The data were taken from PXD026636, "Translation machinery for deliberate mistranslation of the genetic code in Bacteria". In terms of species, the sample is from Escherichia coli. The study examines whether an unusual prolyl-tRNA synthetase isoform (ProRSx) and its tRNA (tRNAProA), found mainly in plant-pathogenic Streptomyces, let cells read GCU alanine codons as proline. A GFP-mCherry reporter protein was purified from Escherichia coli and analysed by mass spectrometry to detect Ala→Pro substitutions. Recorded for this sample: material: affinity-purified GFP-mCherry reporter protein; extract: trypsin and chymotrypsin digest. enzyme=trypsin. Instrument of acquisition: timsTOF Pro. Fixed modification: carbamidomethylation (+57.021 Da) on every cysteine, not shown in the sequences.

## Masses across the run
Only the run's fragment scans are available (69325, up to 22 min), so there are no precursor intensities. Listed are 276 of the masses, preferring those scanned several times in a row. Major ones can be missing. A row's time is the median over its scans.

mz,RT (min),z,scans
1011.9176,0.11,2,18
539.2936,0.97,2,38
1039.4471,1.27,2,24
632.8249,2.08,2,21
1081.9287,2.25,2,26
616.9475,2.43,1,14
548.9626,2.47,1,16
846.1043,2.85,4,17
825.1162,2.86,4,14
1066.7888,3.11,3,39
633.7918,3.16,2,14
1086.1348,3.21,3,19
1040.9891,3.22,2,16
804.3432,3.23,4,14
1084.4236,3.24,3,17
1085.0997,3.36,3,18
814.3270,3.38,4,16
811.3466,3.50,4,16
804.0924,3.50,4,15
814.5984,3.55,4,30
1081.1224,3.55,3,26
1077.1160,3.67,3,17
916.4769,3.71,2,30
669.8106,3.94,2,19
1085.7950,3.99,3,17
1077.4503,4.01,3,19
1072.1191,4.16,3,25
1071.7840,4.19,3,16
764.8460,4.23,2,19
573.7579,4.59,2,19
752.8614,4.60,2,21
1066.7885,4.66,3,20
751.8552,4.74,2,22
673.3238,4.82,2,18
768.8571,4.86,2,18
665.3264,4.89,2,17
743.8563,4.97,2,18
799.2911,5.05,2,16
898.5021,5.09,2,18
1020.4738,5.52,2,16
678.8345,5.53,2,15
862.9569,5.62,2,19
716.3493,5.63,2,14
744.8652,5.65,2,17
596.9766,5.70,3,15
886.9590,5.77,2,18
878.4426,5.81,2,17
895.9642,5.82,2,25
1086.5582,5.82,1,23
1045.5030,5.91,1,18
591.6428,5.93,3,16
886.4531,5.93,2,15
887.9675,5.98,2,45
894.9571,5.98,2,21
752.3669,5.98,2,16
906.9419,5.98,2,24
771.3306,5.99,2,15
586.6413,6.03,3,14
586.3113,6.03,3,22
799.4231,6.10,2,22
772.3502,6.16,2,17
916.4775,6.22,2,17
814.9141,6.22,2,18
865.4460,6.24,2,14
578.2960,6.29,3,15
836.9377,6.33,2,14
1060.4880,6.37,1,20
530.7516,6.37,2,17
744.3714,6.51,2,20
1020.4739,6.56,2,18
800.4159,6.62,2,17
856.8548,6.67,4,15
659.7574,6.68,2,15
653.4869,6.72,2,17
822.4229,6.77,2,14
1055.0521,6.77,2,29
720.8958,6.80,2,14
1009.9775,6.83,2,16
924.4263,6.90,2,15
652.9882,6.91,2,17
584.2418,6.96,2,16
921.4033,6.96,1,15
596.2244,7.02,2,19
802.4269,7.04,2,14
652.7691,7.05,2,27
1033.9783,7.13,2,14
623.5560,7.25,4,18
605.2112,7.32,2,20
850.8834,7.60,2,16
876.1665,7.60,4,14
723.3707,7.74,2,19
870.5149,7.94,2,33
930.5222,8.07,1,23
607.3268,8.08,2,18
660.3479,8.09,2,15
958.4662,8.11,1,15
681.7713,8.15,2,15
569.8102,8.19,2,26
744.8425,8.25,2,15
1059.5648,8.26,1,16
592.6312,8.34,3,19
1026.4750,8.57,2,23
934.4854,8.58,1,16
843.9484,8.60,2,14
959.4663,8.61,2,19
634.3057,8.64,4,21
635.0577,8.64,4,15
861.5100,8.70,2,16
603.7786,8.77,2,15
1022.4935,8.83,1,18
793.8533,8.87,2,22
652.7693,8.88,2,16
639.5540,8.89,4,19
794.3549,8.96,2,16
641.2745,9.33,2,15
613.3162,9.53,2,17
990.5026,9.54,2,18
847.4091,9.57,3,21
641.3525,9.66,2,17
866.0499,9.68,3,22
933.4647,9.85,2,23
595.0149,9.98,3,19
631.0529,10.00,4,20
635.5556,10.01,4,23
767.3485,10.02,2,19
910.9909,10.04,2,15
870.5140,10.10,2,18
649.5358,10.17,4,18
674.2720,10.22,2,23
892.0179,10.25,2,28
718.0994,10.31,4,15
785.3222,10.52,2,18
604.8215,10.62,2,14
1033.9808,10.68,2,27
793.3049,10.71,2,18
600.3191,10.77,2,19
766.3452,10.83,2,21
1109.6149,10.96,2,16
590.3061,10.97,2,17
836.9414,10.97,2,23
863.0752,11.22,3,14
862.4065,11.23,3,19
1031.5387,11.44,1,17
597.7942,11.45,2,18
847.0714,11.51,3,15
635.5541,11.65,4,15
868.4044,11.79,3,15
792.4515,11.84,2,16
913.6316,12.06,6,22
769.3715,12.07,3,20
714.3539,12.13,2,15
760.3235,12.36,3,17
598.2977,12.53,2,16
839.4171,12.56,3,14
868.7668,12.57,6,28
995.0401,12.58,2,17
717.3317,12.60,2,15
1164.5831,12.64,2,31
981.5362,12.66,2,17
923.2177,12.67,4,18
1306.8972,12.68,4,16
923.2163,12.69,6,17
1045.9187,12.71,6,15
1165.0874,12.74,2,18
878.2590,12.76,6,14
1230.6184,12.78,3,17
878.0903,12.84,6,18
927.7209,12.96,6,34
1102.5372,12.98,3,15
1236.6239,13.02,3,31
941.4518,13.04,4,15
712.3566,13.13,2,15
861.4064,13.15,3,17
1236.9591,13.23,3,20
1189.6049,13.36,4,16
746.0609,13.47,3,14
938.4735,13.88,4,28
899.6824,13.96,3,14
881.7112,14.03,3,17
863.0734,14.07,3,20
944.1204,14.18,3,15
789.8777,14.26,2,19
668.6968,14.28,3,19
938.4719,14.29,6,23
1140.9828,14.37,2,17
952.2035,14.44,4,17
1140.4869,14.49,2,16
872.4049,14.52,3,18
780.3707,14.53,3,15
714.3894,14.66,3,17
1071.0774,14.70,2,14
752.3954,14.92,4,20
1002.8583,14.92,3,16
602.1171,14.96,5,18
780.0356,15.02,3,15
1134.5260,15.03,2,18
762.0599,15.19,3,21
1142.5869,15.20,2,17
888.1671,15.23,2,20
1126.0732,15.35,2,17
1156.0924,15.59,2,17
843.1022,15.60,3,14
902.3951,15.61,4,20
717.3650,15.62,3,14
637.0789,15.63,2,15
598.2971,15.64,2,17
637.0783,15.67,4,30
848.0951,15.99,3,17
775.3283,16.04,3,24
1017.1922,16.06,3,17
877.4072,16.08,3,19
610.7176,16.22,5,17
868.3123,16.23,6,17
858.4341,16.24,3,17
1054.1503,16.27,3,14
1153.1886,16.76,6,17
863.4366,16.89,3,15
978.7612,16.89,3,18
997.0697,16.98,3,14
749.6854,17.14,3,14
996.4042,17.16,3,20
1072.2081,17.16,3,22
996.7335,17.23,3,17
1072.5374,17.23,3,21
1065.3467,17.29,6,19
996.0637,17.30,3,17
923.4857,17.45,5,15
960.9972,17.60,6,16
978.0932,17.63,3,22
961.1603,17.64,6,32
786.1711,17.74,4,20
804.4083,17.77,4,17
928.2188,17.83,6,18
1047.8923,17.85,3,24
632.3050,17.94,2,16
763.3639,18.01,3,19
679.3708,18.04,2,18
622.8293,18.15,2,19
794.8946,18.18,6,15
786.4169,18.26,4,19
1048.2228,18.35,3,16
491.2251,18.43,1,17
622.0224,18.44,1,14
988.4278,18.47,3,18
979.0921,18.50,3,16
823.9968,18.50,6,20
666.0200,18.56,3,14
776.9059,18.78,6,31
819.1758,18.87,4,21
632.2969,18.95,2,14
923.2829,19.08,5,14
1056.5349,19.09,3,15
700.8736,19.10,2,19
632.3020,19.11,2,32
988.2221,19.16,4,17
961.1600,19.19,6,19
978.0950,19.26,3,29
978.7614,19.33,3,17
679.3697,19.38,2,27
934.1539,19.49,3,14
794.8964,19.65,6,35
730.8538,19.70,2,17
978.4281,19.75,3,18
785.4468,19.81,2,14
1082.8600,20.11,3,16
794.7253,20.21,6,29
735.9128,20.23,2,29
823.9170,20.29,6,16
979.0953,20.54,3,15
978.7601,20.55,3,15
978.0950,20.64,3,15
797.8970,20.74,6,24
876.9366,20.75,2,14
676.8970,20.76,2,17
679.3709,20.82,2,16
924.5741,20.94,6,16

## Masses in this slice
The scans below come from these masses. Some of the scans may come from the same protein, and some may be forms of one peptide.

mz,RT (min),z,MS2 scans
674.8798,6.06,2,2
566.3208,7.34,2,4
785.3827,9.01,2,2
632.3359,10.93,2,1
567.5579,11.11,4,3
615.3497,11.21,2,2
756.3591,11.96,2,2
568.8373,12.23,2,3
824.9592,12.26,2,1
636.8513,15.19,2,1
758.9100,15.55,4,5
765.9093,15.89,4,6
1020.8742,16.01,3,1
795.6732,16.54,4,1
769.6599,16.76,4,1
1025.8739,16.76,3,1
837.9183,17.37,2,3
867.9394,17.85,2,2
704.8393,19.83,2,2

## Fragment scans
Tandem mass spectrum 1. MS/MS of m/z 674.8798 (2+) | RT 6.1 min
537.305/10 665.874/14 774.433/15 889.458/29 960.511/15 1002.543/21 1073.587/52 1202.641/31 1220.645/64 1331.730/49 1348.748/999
Explained peaks:
774.433  y6
889.458  y7
1002.543  y8
1220.645  y10
960.511  b8
1073.587  b9
537.305  b9 2+
1202.641  b10
665.874  precursor-H2O 2+
1348.748  precursor
First choice: KFAIDQEKLEK
Reliability: 99%

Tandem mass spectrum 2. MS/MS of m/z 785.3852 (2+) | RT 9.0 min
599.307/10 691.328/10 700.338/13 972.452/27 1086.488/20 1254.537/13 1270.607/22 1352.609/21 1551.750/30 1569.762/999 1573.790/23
Explained peaks:
1086.488  y9
1270.607  y11
700.338  y12 2+
599.307  b6
1352.609  b12
691.328  y12-H2O 2+
1569.762  precursor
First choice: AVEALDHCVEEVAK
Reliability: 90%

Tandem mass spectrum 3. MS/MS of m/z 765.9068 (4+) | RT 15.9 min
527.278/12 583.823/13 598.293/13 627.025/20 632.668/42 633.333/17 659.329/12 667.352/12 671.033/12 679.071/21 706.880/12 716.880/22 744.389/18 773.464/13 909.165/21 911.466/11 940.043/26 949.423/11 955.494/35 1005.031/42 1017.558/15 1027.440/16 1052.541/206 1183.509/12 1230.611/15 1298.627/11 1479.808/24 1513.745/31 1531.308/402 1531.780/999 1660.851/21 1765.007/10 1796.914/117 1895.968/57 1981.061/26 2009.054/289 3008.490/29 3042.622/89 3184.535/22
Explained peaks:
955.494  y9
1052.541  y10
1765.007  y16
598.293  b5
1027.440  b9
1796.914  b16
1895.968  b17
632.668  b17 3+
2009.054  b18
1005.031  b18 2+
1981.061  a18
First choice: HAEFLAQDDGVIHLLHVLPGSAS(+27.99)LSLHR
Reliability: 10%
Not ruled out: HAEFLAQDDGVIHLLHVLPGSASLS(+27.99)LHR 10%; HAEFLAQDDGVIHLLHVLPGS(+27.99)ASLSLHR 10%

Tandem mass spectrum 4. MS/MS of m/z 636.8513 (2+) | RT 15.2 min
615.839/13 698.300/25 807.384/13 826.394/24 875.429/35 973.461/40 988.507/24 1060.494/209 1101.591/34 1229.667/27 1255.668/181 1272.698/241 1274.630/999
Explained peaks:
875.429  y8
988.507  y9
1101.591  y10
1272.698  precursor
First choice: K(+43.01)LIDDAVAWAK
Reliability: 25%
Not ruled out: (+43.01)-KLIDDAVAWAK 15%

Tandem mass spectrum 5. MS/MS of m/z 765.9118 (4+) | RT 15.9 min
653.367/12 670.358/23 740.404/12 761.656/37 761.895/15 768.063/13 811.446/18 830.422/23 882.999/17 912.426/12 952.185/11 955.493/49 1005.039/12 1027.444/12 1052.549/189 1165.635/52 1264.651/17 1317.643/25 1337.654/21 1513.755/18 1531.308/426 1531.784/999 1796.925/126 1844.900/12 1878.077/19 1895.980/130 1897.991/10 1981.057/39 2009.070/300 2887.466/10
Explained peaks:
653.367  y5
740.404  y6
811.446  y7
955.493  y9
1052.549  y10
1165.635  y11
882.999  y16 2+
1878.077  y17
912.426  b8
1027.444  b9
830.422  b15 2+
1796.925  b16
1895.980  b17
2009.070  b18
1005.039  b18 2+
670.358  b18 3+
1981.057  a18
761.656  precursor-NH3 4+
First choice: HAEFLAQDDGVIHLLHVLPGSASLS(+27.99)LHR
Reliability: 30%

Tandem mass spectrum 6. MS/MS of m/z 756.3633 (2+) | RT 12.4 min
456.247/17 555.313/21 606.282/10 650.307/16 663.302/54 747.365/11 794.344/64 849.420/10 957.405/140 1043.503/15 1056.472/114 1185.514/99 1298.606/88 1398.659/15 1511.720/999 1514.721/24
Explained peaks:
606.282  y4
663.302  y5
794.344  y6
957.405  y7
1056.472  y8
1185.514  y9
1298.606  y10
456.247  b5
555.313  b6
849.420  b8
1043.503  b10
747.365  precursor-H2O 2+
1511.720  precursor
First choice: GGVLEVYMGHYMR
Reliability: 99%

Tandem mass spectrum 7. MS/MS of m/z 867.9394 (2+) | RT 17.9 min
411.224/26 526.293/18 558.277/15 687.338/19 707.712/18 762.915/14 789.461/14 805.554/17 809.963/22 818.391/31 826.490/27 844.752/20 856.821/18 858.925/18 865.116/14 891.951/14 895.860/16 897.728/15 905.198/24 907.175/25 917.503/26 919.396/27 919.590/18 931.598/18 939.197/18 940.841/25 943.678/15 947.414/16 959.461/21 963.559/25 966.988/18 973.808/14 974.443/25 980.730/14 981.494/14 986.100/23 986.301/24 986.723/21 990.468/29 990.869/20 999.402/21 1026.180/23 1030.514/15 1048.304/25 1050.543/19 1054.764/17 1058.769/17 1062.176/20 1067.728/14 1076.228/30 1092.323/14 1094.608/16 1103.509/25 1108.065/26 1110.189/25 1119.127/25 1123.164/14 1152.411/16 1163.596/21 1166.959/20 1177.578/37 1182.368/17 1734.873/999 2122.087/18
Explained peaks:
917.503  y8
1177.578  y10
411.224  b4
687.338  b6
818.391  b7
947.414  b8
858.925  precursor-H2O 2+
1734.873  precursor
First choice: PVDVFEMELSDKAVR
Reliability: 40%

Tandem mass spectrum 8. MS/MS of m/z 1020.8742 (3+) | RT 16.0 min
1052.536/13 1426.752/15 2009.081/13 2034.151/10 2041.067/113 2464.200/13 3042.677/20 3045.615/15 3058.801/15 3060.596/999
Explained peaks:
1052.536  y10
2034.151  y19
1426.752  y26 2+
2009.081  b18
3060.596  precursor
First choice: HAEFLAQDDGVIHLLHVLPGS(+27.99)ASLSLHR
Reliability: 10%
Not ruled out: HAEFLAQDDGVIHLLHVLPGSASLS(+27.99)LHR 10%; HAEFLAQDDGVIHLLHVLPGSAS(+27.99)LSLHR 10%

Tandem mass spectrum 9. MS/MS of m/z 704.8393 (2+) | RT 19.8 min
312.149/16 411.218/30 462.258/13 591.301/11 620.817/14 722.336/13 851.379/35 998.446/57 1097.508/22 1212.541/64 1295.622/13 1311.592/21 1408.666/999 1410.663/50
Explained peaks:
462.258  y4
591.301  y5
722.336  y6
851.379  y7
998.446  y8
1097.508  y9
1212.541  y10
1311.592  y11
411.218  b4
1408.666  precursor
First choice: PVDVFEMELSDK
Reliability: 99%

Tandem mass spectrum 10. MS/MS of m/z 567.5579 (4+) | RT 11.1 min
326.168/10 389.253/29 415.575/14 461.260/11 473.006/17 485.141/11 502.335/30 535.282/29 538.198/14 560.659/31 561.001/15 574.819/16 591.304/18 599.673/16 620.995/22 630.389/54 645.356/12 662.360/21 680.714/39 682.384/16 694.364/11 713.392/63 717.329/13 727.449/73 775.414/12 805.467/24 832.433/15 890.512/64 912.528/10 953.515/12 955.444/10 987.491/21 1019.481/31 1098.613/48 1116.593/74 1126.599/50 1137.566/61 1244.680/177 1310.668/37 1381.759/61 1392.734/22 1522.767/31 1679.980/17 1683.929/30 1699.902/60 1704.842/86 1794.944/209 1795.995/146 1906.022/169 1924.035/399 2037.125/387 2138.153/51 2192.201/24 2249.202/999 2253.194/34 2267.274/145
Explained peaks:
389.253  y3
502.335  y4
630.389  y5
727.449  y6
890.512  y7
415.575  y10 3+
1381.759  y11
461.260  y11 3+
1679.980  y14
560.659  y14 3+
1924.035  y16
2037.125  y17
2138.153  y18
713.392  y18 3+
682.384  y11-H2O 2+
1906.022  y16-H2O
953.515  y16-H2O 2+
326.168  b3-H2O
1522.767  b13-H2O
First choice: ETLEDAVKHPEKYPQLTIR
Reliability: 99%

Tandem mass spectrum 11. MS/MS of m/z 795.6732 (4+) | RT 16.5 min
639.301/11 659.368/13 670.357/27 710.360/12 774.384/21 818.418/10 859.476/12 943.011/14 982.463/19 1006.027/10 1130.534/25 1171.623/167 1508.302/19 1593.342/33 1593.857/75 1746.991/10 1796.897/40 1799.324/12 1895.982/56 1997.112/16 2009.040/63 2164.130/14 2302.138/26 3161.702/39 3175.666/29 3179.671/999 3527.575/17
Explained peaks:
659.368  y5
859.476  y7
1171.623  y11
1746.991  y16
1997.112  y18
1796.897  b16
1895.982  b17
2009.040  b18
670.357  b18 3+
3179.671  precursor
First choice: HAEFLAQDDGVIHLLHVLPGSASLSLHRF
Reliability: 90%

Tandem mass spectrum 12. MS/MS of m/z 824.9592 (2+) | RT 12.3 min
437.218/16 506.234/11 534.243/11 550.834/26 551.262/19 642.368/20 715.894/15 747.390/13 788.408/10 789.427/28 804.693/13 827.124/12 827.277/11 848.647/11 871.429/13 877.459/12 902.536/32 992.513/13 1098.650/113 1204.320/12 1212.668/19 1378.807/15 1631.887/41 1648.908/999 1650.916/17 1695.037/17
Explained peaks:
902.536  y9
1098.650  y11
642.368  y13 2+
715.894  y14 2+
789.427  y15 2+
437.218  b4
551.262  b5
747.390  b7
534.243  b5-NH3
1648.908  precursor
First choice: AFFANPVLTGAVDKAK
Reliability: 90%

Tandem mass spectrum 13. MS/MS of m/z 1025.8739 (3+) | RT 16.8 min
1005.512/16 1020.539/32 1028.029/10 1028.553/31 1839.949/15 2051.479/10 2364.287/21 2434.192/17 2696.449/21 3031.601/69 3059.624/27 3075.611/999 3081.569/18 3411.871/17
Explained peaks: no assignments
First choice: not identified

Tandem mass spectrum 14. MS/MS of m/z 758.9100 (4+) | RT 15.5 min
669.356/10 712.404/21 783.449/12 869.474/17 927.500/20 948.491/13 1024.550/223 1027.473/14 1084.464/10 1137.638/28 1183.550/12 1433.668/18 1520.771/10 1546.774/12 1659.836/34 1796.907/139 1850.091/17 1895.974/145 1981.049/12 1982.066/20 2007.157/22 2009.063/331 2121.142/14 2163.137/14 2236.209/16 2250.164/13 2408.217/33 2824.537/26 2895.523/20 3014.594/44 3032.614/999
Against scan 11, the neutral mass is about 147.05 Da lighter. Shared peaks include that scan's b16, b17 and b18. Shifted by that mass: scan 11's y11 to 1024.550 (y10 here), y18 to 1850.091 (y17 here).
Explained peaks:
712.404  y6
783.449  y7
927.500  y9
1024.550  y10
1137.638  y11
1850.091  y17
2236.209  y21
2824.537  y26
2895.523  y27
1084.464  b10
1183.550  b11
1433.668  b13
1546.774  b14
1659.836  b15
1796.907  b16
1895.974  b17
948.491  b17 2+
2009.063  b18
2163.137  b20
2250.164  b21
2408.217  b23
3032.614  precursor
First choice: HAEFLAQDDGVIHLLHVLPGSASLSLHR
Reliability: 99%

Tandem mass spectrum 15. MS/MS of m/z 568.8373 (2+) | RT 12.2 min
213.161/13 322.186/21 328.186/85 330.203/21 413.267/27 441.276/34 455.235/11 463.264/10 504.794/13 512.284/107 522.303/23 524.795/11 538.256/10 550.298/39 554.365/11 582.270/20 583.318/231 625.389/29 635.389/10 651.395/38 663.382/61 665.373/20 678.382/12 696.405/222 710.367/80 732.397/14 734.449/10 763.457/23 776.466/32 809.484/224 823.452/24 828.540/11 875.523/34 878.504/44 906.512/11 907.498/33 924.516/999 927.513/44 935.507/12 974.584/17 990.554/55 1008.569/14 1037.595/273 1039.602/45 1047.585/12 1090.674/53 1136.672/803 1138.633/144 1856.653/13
Explained peaks:
512.284  y4
583.318  y5
696.405  y6
809.484  y7
924.516  y8
1037.595  y9
213.161  b2
328.186  b3
441.276  b4
554.365  b5
625.389  b6
875.523  b8
990.554  b9
678.382  y6-H2O
906.512  y8-H2O
907.498  y8-NH3
1136.672  precursor
322.186  internal-IAH
First choice: VLDLIAHIS(+27.99)K
Reliability: 90%

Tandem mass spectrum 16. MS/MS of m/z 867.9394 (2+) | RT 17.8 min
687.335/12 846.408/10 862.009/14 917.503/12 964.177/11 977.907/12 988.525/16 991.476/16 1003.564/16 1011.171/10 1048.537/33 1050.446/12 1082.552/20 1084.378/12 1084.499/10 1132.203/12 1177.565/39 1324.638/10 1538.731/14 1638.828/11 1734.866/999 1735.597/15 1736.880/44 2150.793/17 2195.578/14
Against scan 9, the neutral mass is about 326.20 Da heavier. Shifted by that mass: scan 9's y5 to 917.503 (y8 here), y6 to 1048.537 (y9 here), y7 to 1177.565 (y10 here), y8 to 1324.638 (y11 here), y10 to 1538.731 (y13 here).
Explained peaks:
917.503  y8
1048.537  y9
1177.565  y10
1324.638  y11
1538.731  y13
687.335  b6
First choice: PVDVFEMELSDKAVR
Reliability: 90%

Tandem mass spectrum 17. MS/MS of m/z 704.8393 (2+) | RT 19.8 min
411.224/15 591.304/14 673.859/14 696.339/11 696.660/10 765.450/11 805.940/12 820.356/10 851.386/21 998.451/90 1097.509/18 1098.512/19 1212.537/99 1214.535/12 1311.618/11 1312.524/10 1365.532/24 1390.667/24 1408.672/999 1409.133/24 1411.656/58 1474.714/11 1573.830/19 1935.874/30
Same precursor as scan 9 and at about the same time. The peaks in common include that scan's b4, y5, y7, y8, y9, y10 and y11.
Explained peaks:
591.304  y5
851.386  y7
998.451  y8
1097.509  y9
1212.537  y10
1311.618  y11
411.224  b4
1408.672  precursor
1098.512  y9 13C
First choice: PVDVFEMELSDK
Reliability: 99%

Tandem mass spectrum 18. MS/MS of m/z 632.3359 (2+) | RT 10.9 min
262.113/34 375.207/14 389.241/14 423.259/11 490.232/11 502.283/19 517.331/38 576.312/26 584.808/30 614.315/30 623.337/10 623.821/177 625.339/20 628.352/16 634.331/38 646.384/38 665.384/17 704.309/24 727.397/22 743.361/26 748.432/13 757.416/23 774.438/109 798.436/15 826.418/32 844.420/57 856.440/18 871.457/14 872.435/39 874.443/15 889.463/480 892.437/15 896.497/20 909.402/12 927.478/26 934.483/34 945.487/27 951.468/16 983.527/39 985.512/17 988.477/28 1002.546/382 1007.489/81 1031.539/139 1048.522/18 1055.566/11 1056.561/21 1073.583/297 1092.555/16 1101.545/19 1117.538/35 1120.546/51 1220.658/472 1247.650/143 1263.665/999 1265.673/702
Relative to scan 1, the neutral mass is about 85.09 Da lighter. Recurring here: that scan's y6, y7 and y8. Moved by the same mass: that scan's b10 to 1117.538 (b9 here).
Explained peaks:
389.241  y3
517.331  y4
646.384  y5
774.438  y6
889.463  y7
1002.546  y8
1073.583  y9
375.207  b3
490.232  b4
1117.538  b9
757.416  y6-NH3
871.457  y7-H2O
872.435  y7-NH3
985.512  y8-NH3
1055.566  y9-H2O
1056.561  y9-NH3
623.337  precursor-H2O 2+
623.821  precursor-NH3 2+
1263.665  precursor
First choice: (+43.01)-FAIDQEKLEK
Reliability: 85%

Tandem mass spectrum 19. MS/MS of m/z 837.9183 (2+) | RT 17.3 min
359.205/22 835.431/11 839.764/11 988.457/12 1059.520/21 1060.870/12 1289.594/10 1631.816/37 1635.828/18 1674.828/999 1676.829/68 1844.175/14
Explained peaks:
359.205  y3
835.431  y7
1059.520  y9
1674.828  precursor
First choice: (+43.01)-LQTMVSHFTIDPSR
Reliability: 35%

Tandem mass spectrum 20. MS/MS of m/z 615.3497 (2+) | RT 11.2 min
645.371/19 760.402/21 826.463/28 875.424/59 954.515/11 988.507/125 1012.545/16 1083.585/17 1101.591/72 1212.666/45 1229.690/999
Explained peaks:
645.371  y6
760.402  y7
875.424  y8
988.507  y9
1101.591  y10
826.463  b8
1012.545  b9
1083.585  b10
1229.690  precursor
First choice: KLIDDAVAWAK
Reliability: 99%

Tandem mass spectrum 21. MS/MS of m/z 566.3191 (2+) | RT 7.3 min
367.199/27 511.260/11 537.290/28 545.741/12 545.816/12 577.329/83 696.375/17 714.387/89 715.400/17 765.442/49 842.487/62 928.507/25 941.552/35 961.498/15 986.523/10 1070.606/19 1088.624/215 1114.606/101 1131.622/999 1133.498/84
Explained peaks:
367.199  y3
577.329  y5
714.387  y6
842.487  y7
941.552  y8
765.442  b6
928.507  b7
537.290  b4-H2O
1131.622  precursor
First choice: (+43.01)-FVKHPIYGK
Reliability: 80%

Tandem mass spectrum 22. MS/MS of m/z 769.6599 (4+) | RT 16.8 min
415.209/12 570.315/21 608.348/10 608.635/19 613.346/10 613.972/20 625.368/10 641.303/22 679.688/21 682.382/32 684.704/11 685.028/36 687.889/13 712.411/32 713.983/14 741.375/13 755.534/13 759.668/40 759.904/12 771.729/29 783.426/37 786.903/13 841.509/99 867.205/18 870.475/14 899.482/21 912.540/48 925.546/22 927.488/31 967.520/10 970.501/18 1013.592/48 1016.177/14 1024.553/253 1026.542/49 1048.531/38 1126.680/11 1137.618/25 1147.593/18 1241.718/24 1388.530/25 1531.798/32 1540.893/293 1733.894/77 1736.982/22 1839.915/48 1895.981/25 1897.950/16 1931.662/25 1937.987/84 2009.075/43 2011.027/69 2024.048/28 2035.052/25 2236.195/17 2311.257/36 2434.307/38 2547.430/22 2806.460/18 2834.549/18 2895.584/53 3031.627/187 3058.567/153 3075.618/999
Explained peaks:
625.368  y5
712.411  y6
870.475  y8
927.488  y9
1024.553  y10
1137.618  y11
1736.982  y16
925.546  y17 2+
2236.195  y21
2895.584  y27
641.303  b5
1839.915  b16
613.972  b16 3+
1026.542  b18 2+
684.704  b18 3+
608.348  y5-NH3
2806.460  y26-H2O
2035.052  b18-NH3
3075.618  precursor
First choice: (+43.01)-HAEFLAQDDGVIHLLHVLPGSASLSLHR
Reliability: 35%

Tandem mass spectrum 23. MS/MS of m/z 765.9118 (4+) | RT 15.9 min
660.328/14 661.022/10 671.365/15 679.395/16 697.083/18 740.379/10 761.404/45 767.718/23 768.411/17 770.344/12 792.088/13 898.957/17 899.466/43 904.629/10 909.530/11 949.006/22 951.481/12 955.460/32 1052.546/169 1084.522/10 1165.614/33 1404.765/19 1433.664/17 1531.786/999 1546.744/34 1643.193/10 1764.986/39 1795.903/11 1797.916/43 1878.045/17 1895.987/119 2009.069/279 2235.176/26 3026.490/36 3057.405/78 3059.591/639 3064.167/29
Explained peaks:
1052.546  y10
1165.614  y11
1764.986  y16
1878.045  y17
1433.664  b13
1546.744  b14
898.957  b16 2+
1895.987  b17
2009.069  b18
761.404  precursor-H2O 4+
First choice: HAEFLAQDDGVIHLLHVLPGSASLS(+27.99)LHR
Reliability: 10%
Not ruled out: HAEFLAQDDGVIHLLHVLPGSAS(+27.99)LSLHR 10%; HAEFLAQDDGVIHLLHVLPGS(+27.99)ASLSLHR 10%

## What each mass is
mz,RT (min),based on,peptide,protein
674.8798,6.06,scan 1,KFAIDQEKLEK,talB
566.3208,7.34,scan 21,(+43.01)-FVKHPIYGK (uncertain),"rpsQ, if the peptide is right"
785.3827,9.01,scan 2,AVEALDHCVEEVAK,gpmI
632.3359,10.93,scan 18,(+43.01)-FAIDQEKLEK,talB
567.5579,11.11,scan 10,ETLEDAVKHPEKYPQLTIR,grcA
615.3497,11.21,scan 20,KLIDDAVAWAK,talB
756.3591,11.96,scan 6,GGVLEVYMGHYMR,agp
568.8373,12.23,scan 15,VLDLIAHIS(+27.99)K,gapA
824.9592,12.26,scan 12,AFFANPVLTGAVDKAK,gpmI
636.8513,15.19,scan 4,K(+43.01)LIDDAVAWAK (only a guess),"talB, if the peptide is right"
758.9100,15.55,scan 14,HAEFLAQDDGVIHLLHVLPGSASLSLHR,uspG
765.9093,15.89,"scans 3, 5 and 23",HAEFLAQDDGVIHLLHVLPGSASLS(+27.99)LHR (only a guess),"uspG, if the peptide is right"
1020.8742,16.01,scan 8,HAEFLAQDDGVIHLLHVLPGS(+27.99)ASLSLHR (only a guess),"uspG, if the peptide is right"
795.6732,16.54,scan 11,HAEFLAQDDGVIHLLHVLPGSASLSLHRF,uspG
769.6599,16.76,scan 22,(+43.01)-HAEFLAQDDGVIHLLHVLPGSASLSLHR (only a guess),"uspG, if the peptide is right"
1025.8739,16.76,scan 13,unknown,-
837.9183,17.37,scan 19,(+43.01)-LQTMVSHFTIDPSR (only a guess),"uspG, if the peptide is right"
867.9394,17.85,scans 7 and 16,PVDVFEMELSDKAVR,uspG
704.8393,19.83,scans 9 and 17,PVDVFEMELSDK,uspG

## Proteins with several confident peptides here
- Scans 1, 18 and 20: 3 peptides of Transaldolase B (talB, P0A871). These scans cover residues 50-60 and 301-311 of its 317 residues. Scan 4 may belong here too.
- Scans 2 and 12: 2 peptides of 2,3-bisphosphoglycerate-independent phosphoglycerate mutase (gpmI, Q8XDE9). These scans cover residues 92-107 and 417-430 of its 514 residues.
- Scans 9, 11, 14, 16 and 17: 4 peptides of Universal stress protein G (uspG, Q8XBT3). These scans cover residues 8-51 of its 142 residues. Scans 3, 5, 7, 8, 19, 22 and 23 may belong here too.